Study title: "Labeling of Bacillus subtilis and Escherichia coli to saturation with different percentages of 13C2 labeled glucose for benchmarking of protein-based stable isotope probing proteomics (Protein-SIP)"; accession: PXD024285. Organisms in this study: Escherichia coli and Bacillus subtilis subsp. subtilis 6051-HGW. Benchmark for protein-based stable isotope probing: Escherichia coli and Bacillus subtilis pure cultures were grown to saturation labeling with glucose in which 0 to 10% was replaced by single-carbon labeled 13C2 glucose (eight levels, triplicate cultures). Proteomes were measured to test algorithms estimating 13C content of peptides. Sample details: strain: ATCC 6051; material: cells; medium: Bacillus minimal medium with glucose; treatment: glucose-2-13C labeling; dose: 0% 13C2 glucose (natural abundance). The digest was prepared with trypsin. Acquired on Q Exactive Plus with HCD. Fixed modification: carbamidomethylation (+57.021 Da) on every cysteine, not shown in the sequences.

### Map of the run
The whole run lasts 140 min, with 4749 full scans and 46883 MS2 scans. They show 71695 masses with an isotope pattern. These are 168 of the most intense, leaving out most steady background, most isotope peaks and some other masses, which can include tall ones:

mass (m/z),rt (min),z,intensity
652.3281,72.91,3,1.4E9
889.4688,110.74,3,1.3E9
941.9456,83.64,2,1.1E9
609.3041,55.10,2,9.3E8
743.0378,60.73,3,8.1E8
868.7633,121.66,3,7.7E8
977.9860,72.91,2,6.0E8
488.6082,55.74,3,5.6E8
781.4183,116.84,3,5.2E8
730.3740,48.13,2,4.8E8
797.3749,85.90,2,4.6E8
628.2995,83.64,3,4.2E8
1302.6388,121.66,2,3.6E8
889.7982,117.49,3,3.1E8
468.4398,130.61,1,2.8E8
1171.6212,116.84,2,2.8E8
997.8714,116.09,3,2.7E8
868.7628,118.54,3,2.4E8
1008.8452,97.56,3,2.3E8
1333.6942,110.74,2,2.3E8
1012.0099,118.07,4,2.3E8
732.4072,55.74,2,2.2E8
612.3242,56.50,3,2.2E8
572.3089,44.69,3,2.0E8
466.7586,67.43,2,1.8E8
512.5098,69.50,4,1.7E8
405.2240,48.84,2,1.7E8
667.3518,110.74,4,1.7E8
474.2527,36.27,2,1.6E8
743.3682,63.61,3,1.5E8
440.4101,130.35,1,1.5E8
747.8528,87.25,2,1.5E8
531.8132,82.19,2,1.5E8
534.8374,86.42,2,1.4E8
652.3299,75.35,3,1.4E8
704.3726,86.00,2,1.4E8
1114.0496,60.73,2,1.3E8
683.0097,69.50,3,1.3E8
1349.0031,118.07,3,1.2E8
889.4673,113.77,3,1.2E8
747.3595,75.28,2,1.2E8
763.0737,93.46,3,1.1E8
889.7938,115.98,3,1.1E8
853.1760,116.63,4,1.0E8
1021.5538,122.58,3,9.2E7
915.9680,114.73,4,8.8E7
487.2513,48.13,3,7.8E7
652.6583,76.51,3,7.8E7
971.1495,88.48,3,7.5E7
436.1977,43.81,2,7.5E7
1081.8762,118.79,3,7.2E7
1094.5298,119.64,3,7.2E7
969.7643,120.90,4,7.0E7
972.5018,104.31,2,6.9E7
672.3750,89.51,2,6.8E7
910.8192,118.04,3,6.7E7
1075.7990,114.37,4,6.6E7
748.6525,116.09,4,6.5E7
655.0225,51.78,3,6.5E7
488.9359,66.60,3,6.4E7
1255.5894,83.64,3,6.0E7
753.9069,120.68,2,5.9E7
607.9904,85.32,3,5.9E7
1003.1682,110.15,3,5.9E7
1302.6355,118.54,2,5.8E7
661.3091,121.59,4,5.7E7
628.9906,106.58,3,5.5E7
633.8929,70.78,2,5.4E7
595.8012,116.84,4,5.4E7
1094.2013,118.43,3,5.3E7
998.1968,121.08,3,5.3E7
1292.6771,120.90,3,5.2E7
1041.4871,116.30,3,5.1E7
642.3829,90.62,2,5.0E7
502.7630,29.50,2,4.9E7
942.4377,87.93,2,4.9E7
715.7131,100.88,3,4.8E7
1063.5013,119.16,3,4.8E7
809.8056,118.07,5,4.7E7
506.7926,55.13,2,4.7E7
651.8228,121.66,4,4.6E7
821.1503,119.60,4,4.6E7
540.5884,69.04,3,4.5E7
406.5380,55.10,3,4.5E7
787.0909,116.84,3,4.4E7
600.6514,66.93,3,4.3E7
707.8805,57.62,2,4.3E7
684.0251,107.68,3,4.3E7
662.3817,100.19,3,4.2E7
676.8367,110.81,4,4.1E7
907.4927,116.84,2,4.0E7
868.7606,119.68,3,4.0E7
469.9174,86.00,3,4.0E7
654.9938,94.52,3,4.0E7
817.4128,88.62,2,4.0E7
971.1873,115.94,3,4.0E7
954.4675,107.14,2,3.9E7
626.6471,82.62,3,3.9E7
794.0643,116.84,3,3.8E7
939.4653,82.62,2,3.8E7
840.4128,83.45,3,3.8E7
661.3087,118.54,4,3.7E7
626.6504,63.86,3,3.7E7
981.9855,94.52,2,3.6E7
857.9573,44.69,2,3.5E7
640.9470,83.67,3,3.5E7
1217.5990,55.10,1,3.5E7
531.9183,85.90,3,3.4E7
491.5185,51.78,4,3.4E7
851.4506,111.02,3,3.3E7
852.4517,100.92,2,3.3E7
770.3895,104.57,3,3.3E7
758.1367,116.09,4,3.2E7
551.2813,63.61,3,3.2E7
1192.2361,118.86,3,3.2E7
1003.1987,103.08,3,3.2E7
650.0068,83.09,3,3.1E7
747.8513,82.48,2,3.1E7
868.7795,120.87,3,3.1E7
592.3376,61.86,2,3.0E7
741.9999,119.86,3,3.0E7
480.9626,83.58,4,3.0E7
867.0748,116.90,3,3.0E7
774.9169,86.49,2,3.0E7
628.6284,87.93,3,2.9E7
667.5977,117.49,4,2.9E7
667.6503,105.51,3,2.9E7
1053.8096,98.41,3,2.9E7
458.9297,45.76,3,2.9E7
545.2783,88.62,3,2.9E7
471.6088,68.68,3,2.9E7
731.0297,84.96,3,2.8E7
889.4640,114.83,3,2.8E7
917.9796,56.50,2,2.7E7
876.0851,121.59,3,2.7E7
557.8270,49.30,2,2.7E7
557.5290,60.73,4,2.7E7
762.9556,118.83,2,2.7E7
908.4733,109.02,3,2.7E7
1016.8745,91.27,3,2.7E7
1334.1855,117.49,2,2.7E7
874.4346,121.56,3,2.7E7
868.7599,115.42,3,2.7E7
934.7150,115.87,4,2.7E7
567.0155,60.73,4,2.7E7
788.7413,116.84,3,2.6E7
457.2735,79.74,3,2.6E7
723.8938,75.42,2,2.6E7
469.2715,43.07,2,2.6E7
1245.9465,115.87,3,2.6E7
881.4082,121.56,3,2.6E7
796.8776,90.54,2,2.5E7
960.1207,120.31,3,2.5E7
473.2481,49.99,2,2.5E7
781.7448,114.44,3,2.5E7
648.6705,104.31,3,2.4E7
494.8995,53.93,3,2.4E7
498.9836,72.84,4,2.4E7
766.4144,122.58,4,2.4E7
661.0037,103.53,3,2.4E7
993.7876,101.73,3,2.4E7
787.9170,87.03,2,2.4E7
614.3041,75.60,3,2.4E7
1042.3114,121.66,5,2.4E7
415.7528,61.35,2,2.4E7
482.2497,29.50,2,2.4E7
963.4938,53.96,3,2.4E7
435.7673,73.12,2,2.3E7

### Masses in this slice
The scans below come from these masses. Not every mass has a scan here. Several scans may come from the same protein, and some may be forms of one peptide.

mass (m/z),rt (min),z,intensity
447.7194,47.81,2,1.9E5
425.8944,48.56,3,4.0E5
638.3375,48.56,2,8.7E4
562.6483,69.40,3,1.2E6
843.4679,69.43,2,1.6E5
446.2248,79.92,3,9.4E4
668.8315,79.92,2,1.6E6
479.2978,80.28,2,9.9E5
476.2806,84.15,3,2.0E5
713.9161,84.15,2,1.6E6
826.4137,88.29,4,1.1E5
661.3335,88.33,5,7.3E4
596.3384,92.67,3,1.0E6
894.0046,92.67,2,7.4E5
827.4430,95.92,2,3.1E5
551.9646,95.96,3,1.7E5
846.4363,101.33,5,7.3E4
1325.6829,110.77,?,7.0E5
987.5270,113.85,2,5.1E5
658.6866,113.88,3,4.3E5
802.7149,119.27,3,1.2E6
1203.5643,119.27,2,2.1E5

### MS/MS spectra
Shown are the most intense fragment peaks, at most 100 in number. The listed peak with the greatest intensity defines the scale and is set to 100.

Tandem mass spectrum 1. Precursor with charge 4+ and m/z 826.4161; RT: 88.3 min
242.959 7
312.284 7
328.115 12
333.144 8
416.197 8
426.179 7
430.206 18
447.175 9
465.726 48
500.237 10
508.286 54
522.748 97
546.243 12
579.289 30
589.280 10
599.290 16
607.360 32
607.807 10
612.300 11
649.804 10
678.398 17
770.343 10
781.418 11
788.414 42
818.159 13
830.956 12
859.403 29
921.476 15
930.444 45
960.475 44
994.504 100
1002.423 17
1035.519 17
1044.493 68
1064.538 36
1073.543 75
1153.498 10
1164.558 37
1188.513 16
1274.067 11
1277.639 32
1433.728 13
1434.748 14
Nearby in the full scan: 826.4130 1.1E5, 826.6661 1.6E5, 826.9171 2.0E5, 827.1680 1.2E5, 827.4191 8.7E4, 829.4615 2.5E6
Candidates:
1) DGHHVELAANIGTPDDVKGVLENGGEAVGLYR | almost certain, 99%
Protein: Phosphoenolpyruvate-protein phosphotransferase (ptsI, P08838)
Matched peaks: y4 (508.286); y5 (607.360); y6 (678.398); y9 (921.476); y10 (1035.519); y11 (1164.558); y12 (1277.639); y14 (1433.728); y15^2 (781.418); y16^2 (830.956); y19^2 (994.504); y21^2 (1073.543); b4 (447.175); b5 (546.243); b8 (859.403); b8^2 (430.206); b9 (930.444); b9^2 (465.726); b10 (1044.493); b10^2 (522.748); b11^2 (579.289); b12^2 (607.807); y21-H2O^2 (1064.538); b7-H2O (770.343); b12-NH3^2 (599.290); b13-NH3^2 (649.804); internal PDD (328.115); internal PDDVKG (612.300)

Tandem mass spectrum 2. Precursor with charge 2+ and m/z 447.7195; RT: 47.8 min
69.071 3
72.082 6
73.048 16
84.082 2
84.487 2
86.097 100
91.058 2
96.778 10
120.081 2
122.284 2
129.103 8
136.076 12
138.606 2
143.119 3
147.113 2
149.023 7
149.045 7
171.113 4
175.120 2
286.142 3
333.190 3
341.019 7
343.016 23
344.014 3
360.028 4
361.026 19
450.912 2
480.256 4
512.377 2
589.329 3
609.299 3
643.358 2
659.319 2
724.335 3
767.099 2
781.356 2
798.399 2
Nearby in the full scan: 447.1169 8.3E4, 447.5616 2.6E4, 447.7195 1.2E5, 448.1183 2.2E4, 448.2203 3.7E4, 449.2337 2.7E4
Candidates:
1) IGDEFASR | almost certain, 99%
Protein: Xanthine phosphoribosyltransferase (xpt, P42085)
Matched peaks: y1 (175.120); y3 (333.190); y4 (480.256); y5 (609.299); y6 (724.335); y7 (781.356); b2 (171.113); b3 (286.142); a2 (143.119); Imm-L/I (86.097); Imm-F (120.081)

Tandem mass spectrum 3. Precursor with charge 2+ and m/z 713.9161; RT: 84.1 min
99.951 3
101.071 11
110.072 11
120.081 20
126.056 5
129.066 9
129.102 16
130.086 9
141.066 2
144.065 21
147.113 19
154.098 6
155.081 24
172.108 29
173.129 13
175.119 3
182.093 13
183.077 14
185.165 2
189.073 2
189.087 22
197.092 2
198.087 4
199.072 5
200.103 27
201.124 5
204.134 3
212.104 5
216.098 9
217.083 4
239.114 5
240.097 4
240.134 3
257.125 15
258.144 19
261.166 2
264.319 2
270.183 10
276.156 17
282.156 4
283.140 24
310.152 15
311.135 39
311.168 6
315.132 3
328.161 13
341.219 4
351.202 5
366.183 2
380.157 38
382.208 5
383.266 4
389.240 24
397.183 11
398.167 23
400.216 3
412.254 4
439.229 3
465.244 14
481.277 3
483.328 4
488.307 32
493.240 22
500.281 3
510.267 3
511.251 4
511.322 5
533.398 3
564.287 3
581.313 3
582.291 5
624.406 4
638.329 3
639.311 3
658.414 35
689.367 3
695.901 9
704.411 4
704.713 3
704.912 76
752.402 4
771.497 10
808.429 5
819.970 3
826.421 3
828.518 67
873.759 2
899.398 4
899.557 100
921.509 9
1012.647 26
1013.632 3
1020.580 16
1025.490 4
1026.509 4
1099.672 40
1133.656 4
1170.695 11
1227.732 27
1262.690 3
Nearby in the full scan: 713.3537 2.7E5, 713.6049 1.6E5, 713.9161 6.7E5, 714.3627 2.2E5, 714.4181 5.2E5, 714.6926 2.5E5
Candidates:
1) QAGASIAGIGIVIEK | almost certain, 99%
Protein: Xanthine phosphoribosyltransferase (xpt, P42085)
Matched peaks: y1 (147.113); y2 (276.156); y3 (389.240); y4 (488.307); y6 (658.414); y7 (771.497); y8 (828.518); y9 (899.557); y10 (1012.647); y11 (1099.672); y13 (1227.732); b2 (200.103); b3 (257.125); b4 (328.161); y1-H2O (129.102); y1-NH3 (130.086); y2-H2O (258.144); b2-H2O (182.093); b2-NH3 (183.077); b3-H2O (239.114); b3-NH3 (240.097); b4-H2O (310.152); b4-NH3 (311.135); b5-H2O (397.183); b5-NH3 (398.167); b6-H2O (510.267); b6-NH3 (511.251); b7-NH3 (582.291); b8-H2O (638.329); b8-NH3 (639.311); b10-H2O (808.429); b11-H2O (921.509); b12-H2O (1020.580); a1 (101.071); a2 (172.108); prec-H2O^2 (704.912); internal AG (129.066); internal SI-CO (173.129); internal GAS-H2O (198.087); internal SI (201.124); internal GAS (216.098); internal GIV (270.183); internal GIGI (341.219); internal IGIV (383.266)

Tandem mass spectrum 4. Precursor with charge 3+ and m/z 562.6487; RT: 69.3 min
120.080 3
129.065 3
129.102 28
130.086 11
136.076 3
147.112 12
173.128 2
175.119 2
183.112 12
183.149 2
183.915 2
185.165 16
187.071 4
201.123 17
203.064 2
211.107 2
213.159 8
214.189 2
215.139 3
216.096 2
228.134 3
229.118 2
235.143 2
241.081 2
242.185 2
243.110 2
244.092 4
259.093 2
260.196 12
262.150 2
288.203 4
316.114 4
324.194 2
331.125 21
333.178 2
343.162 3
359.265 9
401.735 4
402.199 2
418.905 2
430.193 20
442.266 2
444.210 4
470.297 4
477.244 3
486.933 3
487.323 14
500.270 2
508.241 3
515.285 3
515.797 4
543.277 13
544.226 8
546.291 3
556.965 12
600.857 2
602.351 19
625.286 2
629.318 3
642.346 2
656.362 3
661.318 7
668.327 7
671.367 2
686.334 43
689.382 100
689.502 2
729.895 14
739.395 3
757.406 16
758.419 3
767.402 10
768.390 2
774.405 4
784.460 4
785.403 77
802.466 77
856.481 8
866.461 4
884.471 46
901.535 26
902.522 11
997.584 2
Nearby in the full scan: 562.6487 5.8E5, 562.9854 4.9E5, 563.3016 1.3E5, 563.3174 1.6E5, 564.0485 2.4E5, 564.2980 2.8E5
Candidates:
1) KIEEEGVVLSDQVLK | almost certain, 99%
Protein: Xanthine phosphoribosyltransferase (xpt, P42085)
Matched peaks: y1 (147.112); y2 (260.196); y3 (359.265); y4 (487.323); y5 (602.351); y6 (689.382); y7 (802.466); y7^2 (401.735); y8 (901.535); b2 (242.185); b4 (500.270); b5 (629.318); b6 (686.334); b7 (785.403); b8 (884.471); y1-H2O (129.102); y1-NH3 (130.086); y4-NH3 (470.297); y6-H2O (671.367); y7-H2O (784.460); y8-H2O^2 (442.266); b6-H2O (668.327); b8-H2O (866.461); a2 (214.189); a7 (757.406); a8 (856.481); internal LS-CO (173.128); internal LS-H2O (183.112); internal VL-CO (185.165); internal EG (187.071); internal LS (201.123); internal SD (203.064); internal VL (213.159); internal DQ-CO (216.096); internal QV (228.134); internal EE-H2O (241.081); internal DQ (244.092); internal EE (259.093); internal EEG (316.114); internal SDQ (331.125); internal DQV (343.162); internal SDQV (430.193); internal LSDQ (444.210)

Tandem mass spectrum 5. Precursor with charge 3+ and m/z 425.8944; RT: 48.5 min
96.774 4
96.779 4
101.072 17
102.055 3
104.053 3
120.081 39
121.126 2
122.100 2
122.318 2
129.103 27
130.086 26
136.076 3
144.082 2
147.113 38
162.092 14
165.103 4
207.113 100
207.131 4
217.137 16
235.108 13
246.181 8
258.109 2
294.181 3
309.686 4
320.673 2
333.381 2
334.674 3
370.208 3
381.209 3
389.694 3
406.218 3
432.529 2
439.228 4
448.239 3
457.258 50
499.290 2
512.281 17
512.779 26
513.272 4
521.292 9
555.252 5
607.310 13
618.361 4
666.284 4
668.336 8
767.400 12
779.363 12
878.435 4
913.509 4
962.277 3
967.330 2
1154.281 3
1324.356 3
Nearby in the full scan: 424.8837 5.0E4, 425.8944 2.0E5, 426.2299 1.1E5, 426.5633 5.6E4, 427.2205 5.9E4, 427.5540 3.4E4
Candidates:
1) SFQPGRDELVK | highly likely, 90%
Protein: Xanthine phosphoribosyltransferase (xpt, P42085)
Matched peaks: y1 (147.113); y2 (246.181); y8 (913.509); y8^2 (457.258); y9^2 (521.292); b2 (235.108); y1-H2O (129.103); y1-NH3 (130.086); y9-H2O^2 (512.281); y9-NH3^2 (512.779); a2 (207.113); internal PGRDE (555.252); internal PGRDEL (668.336); Imm-Q (101.072); Imm-E (102.055); Imm-F (120.081)

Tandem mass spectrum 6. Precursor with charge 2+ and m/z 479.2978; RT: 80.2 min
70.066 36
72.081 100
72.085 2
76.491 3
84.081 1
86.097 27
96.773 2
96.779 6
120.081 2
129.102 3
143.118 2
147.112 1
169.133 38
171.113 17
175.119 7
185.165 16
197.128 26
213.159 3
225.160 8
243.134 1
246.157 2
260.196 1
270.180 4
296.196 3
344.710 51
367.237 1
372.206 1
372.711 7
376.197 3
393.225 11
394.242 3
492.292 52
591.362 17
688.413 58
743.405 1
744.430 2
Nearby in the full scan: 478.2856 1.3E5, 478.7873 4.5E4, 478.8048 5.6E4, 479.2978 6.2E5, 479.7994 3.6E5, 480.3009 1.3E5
Candidates:
1) LGVPVVFAR | almost certain, 99%
Protein: Xanthine phosphoribosyltransferase (xpt, P42085)
Matched peaks: y1 (175.119); y2 (246.157); y3 (393.225); y4 (492.292); y5 (591.362); y6 (688.413); y6^2 (344.710); y7^2 (394.242); b2 (171.113); b3 (270.180); b4 (367.237); y3-NH3 (376.197); a2 (143.118); internal VP-CO (169.133); internal VP (197.128); internal VPV (296.196); Imm-P (70.066); Imm-V (72.081); Imm-L/I (86.097); Imm-F (120.081)

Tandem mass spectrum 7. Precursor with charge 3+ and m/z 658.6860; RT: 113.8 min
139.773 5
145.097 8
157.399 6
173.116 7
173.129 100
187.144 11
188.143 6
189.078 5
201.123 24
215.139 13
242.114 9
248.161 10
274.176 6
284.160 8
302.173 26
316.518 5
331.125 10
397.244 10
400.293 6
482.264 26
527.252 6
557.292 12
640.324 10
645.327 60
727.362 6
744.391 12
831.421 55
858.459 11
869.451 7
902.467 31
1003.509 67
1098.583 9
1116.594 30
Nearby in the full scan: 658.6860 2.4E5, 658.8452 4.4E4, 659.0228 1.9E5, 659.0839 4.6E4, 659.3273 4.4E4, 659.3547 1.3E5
Candidates:
1) SLTLTDNLLTASVYSFTK | almost certain, 99%
Protein: Xanthine phosphoribosyltransferase (xpt, P42085)
Matched peaks: y2 (248.161); y4 (482.264); y5 (645.327); y6 (744.391); y7 (831.421); y8 (902.467); y9 (1003.509); y10 (1116.594); b2 (201.123); b3 (302.173); b8 (858.459); y10-H2O (1098.583); b3-H2O (284.160); b4-H2O (397.244); b7-H2O (727.362); a2 (173.129); a3 (274.176); internal LT-CO (187.144); internal LT (215.139); internal TDN (331.125)

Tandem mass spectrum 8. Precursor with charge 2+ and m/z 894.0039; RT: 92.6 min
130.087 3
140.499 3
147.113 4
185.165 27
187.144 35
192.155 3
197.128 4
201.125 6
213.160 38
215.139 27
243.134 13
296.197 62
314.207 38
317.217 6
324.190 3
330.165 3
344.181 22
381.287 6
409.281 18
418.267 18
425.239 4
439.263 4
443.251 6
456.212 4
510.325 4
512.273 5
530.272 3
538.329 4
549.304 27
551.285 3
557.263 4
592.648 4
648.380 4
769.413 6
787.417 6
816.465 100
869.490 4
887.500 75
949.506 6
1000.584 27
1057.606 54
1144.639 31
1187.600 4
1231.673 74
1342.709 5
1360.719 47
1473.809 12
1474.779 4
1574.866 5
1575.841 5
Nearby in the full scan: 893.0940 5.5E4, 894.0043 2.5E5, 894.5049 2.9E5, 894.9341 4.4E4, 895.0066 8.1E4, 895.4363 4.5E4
Candidates:
1) IVTIESSGIAPAVMTGLK | almost certain, 99%
Protein: Xanthine phosphoribosyltransferase (xpt, P42085)
Matched peaks: y1 (147.113); y3 (317.217); y4 (418.267); y5 (549.304); y6 (648.380); y8 (816.465); y9 (887.500); y10 (1000.584); y11 (1057.606); y12 (1144.639); y13 (1231.673); y14 (1360.719); y15 (1473.809); y16 (1574.866); b2 (213.160); b3 (314.207); b8 (787.417); y1-NH3 (130.087); y9-H2O (869.490); y14-H2O (1342.709); b3-H2O (296.197); b4-H2O (409.281); b5-H2O (538.329); b8-H2O (769.413); a2 (185.165); internal TI-CO (187.144); internal TI-H2O (197.128); internal VT (201.125); internal TI (215.139); internal IE (243.134); internal IES (330.165); internal TIE (344.181); internal VTIE (443.251)

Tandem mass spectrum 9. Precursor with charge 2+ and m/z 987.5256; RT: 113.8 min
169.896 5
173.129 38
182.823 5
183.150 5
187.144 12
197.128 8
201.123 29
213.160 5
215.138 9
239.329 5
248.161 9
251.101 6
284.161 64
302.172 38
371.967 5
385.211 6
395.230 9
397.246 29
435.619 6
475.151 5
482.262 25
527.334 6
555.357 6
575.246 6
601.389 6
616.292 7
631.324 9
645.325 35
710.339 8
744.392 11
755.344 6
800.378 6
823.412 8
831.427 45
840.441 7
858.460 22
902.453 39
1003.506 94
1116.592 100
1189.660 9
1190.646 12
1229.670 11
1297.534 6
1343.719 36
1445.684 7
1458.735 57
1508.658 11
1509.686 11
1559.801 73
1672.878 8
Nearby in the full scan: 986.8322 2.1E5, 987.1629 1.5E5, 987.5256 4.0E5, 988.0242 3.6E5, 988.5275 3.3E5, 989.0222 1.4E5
The same neutral mass as scan 7, in a different charge state and at about the same time. Recurring here: that scan's y2, y4, y5, y6, y7, y8, y9 and y10.
Candidates:
1) SLTLTDNLLTASVYSFTK | almost certain, 99%
Protein: Xanthine phosphoribosyltransferase (xpt, P42085)
Matched peaks: y2 (248.161); y3 (395.230); y4 (482.262); y5 (645.325); y6 (744.392); y7 (831.427); y8 (902.453); y9 (1003.506); y10 (1116.592); y11 (1229.670); y12 (1343.719); y13 (1458.735); y14 (1559.801); y15 (1672.878); b2 (201.123); b3 (302.172); b6 (631.324); b8 (858.460); b3-H2O (284.161); b4-H2O (397.246); b8-H2O (840.441); a2 (173.129); internal LT-CO (187.144); internal LT-H2O (197.128); internal LT (215.138); internal YS (251.101)

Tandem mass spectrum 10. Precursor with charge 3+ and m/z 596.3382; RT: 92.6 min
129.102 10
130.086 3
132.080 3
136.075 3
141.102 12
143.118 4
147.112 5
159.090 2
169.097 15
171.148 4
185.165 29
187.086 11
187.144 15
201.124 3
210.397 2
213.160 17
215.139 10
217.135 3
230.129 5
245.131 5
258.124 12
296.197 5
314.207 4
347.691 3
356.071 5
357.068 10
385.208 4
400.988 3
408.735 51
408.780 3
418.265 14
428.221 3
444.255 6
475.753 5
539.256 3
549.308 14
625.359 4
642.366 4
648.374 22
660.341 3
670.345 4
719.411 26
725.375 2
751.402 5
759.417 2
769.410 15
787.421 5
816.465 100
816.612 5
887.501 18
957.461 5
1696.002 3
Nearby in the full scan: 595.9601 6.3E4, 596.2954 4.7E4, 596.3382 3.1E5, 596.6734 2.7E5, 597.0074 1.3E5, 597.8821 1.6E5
The same neutral mass as scan 8, in a different charge state and at about the same time. The peaks in common include that scan's b3, b8, y1, y4, y5, y6, y8 and y9.
Candidates:
1) IVTIESSGIAPAVMTGLK | almost certain, 99%
Protein: Xanthine phosphoribosyltransferase (xpt, P42085)
Matched peaks: y1 (147.112); y4 (418.265); y5 (549.308); y6 (648.374); y7 (719.411); y8 (816.465); y8^2 (408.735); y9 (887.501); y9^2 (444.255); b2 (213.160); b3 (314.207); b8 (787.421); y1-H2O (129.102); y1-NH3 (130.086); y4-NH3^2 (201.124); b3-H2O (296.197); b6-H2O (625.359); b8-H2O (769.410); a2 (185.165); internal AP-CO (141.102); internal AP (169.097); internal TI-CO (187.144); internal TI (215.139)

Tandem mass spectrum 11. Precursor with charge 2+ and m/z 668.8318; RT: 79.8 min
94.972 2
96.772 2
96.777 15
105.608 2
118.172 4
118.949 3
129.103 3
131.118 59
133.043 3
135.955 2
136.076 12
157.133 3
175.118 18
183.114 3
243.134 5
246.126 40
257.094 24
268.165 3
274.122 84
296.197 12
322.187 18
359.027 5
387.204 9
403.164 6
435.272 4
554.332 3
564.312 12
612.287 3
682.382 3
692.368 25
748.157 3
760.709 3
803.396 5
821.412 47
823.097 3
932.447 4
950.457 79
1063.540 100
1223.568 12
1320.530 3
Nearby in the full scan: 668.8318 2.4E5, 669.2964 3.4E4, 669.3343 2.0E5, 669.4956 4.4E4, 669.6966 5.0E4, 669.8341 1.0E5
Candidates:
1) LCLEEQEIFR | almost certain, 99%
Protein: Phosphoenolpyruvate-protein phosphotransferase (ptsI, P08838)
Matched peaks: y1 (175.118); y2 (322.187); y3 (435.272); y4 (564.312); y5 (692.368); y6 (821.412); y7 (950.457); y8 (1063.540); y9 (1223.568); y9^2 (612.287); b2 (274.122); b3 (387.204); y6-H2O (803.396); y7-H2O (932.447); a2 (246.126); internal LE (243.134); internal CLE (403.164); Imm-C(cam) (133.043)

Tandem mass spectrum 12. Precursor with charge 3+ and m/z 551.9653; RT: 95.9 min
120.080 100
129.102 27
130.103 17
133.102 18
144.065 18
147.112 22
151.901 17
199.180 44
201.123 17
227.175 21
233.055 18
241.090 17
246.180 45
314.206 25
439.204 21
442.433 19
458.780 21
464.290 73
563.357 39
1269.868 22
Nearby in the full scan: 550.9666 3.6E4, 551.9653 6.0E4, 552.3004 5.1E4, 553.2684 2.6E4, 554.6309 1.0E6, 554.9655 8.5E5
Candidates:
1) ILSMSTTEEVVAFVK | highly likely, 90%
Protein: Phosphoenolpyruvate-protein phosphotransferase (ptsI, P08838)
Matched peaks: y1 (147.112); y2 (246.180); y4 (464.290); y5 (563.357); b2 (227.175); b3 (314.206); y1-H2O (129.102); a2 (199.180); internal LS (201.123); Imm-F (120.080)

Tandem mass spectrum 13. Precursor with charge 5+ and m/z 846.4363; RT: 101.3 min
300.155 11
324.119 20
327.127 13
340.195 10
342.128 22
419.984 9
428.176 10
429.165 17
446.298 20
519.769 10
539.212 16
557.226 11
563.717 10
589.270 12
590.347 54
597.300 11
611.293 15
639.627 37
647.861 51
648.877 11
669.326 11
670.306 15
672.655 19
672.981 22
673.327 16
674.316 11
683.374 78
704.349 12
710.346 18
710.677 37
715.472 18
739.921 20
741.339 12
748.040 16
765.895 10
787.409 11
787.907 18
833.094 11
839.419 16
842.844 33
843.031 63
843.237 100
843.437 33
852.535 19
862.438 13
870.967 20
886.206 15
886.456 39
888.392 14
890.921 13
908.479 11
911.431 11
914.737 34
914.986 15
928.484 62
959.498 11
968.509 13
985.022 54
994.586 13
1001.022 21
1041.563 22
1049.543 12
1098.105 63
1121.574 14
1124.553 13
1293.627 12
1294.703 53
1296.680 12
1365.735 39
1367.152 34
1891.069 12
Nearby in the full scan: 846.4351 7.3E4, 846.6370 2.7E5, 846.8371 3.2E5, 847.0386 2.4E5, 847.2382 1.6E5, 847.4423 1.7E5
Candidates:
1) QTESQIAVSGTHLSDQDHVLIIDDFLAN[Deamidated]GQAAHGLVSIVK | highly likely, 90%
Protein: Xanthine phosphoribosyltransferase (xpt, P42085)
Matched peaks: y4 (446.298); y7 (715.472); y8 (852.535); y12^2 (590.347); y13 (1294.703); y13^2 (647.861); y14 (1365.735); y14^2 (683.374); y15^2 (739.921); y17^2 (870.967); y18^2 (928.484); y19^2 (985.022); y20^2 (1041.563); y21^2 (1098.105); y27^3 (959.498); b3-NH3 (342.128); b4-H2O (428.176); b4-NH3 (429.165); b5-NH3 (557.226); b6-H2O (669.326); b6-NH3 (670.306); b7-NH3 (741.339); b8-H2O (839.419); b12-H2O^2 (611.293); b24-NH3^2 (1293.627); b25-NH3^2 (1367.152); prec-H2O^5 (842.844); prec-NH3^5 (843.031); internal LAN[Deamidated] (300.155); prec-NH3^5 iso1 (843.237); prec-NH3^5 iso2 (843.437)

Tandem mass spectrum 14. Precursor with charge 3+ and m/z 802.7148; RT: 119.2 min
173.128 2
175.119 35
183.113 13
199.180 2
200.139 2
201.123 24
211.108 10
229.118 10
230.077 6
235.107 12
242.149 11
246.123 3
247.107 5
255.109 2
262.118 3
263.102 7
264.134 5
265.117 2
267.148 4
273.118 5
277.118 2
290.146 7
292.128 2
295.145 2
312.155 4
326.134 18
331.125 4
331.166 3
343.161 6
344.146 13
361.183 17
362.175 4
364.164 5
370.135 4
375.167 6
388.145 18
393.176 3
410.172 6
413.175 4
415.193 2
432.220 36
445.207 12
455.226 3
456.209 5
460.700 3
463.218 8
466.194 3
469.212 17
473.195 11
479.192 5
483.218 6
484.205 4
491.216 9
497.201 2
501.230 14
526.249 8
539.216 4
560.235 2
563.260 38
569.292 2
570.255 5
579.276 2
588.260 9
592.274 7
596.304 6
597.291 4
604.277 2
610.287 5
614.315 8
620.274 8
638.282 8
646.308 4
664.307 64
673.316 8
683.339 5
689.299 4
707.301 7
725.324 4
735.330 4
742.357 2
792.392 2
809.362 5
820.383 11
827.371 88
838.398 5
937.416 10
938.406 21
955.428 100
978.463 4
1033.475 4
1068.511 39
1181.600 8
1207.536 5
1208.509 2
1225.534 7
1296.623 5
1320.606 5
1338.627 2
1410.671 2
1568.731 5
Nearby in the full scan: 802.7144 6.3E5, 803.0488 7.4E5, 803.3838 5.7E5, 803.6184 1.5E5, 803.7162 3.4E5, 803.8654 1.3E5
Candidates:
1) EVDFFSIGTNDLIQYTMAADR | almost certain, 99%
Protein: Phosphoenolpyruvate-protein phosphotransferase (ptsI, P08838)
Matched peaks: y1 (175.119); y2 (290.146); y3 (361.183); y4 (432.220); y5 (563.260); y6 (664.307); y7 (827.371); y8 (955.428); y9 (1068.511); y10 (1181.600); y11 (1296.623); y12 (1410.671); y14 (1568.731); b2 (229.118); b3 (344.146); b4 (491.216); b5 (638.282); b7 (838.398); b11 (1225.534); b12 (1338.627); y2-NH3 (273.118); y4-NH3 (415.193); y7-H2O (809.362); y8-H2O (937.416); y8-NH3 (938.406); y8-H2O^2 (469.212); y9-NH3^2 (526.249); b2-H2O (211.108); b3-H2O (326.134); b5-H2O (620.274); b6-H2O (707.301); b7-H2O (820.383); b9-H2O (978.463); b11-H2O (1207.536); b11-NH3 (1208.509); b12-H2O (1320.606); a2 (201.123); a4 (463.218); a5 (610.287); internal ND (230.077); internal FS (235.107); internal IQ (242.149); internal YT-H2O (247.107); internal DF (263.102); internal QY-CO (264.134); internal YT (265.117); internal FF-CO (267.148); internal QY (292.128); internal FF (295.145); internal TND (331.125); internal NDL (343.161); internal TMAA (375.167); internal GTND (388.145); internal QYT (393.176); internal DFF (410.172); internal DFFS (497.201)

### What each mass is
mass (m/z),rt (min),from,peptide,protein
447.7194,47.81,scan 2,IGDEFASR,xpt
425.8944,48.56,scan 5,SFQPGRDELVK,xpt
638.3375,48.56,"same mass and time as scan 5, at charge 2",SFQPGRDELVK,xpt
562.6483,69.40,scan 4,KIEEEGVVLSDQVLK,xpt
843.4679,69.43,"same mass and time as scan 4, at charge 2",KIEEEGVVLSDQVLK,xpt
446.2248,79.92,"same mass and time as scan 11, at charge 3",LCLEEQEIFR,ptsI
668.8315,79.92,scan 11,LCLEEQEIFR,ptsI
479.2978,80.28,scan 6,LGVPVVFAR,xpt
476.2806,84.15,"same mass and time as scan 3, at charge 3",QAGASIAGIGIVIEK,xpt
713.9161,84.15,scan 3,QAGASIAGIGIVIEK,xpt
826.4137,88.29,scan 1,DGHHVELAANIGTPDDVKGVLENGGEAVGLYR,ptsI
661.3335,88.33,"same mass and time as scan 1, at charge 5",DGHHVELAANIGTPDDVKGVLENGGEAVGLYR,ptsI
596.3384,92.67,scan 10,IVTIESSGIAPAVMTGLK,xpt
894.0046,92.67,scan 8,IVTIESSGIAPAVMTGLK,xpt
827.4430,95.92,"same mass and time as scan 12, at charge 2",ILSMSTTEEVVAFVK,ptsI
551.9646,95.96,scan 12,ILSMSTTEEVVAFVK,ptsI
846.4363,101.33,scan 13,QTESQIAVSGTHLSDQDHVLIIDDFLAN[Deamidated]GQAAHGLVSIVK,xpt
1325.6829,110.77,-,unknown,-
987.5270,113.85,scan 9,SLTLTDNLLTASVYSFTK,xpt
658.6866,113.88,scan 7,SLTLTDNLLTASVYSFTK,xpt
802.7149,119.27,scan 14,EVDFFSIGTNDLIQYTMAADR,ptsI
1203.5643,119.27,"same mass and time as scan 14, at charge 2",EVDFFSIGTNDLIQYTMAADR,ptsI

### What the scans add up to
- Scans 1, 11, 12 and 14: 4 peptides of Phosphoenolpyruvate-protein phosphotransferase (ptsI, P08838). These scans cover residues 265-296, 362-371, 445-465 and 552-566 of its 570 residues.
- Scans 2, 3, 4, 5, 6, 7, 8, 9, 10 and 13: 8 peptides of Xanthine phosphoribosyltransferase (xpt, P42085). These scans cover residues 7-21, 38-45, 54-80 and 84-167 of its 194 residues.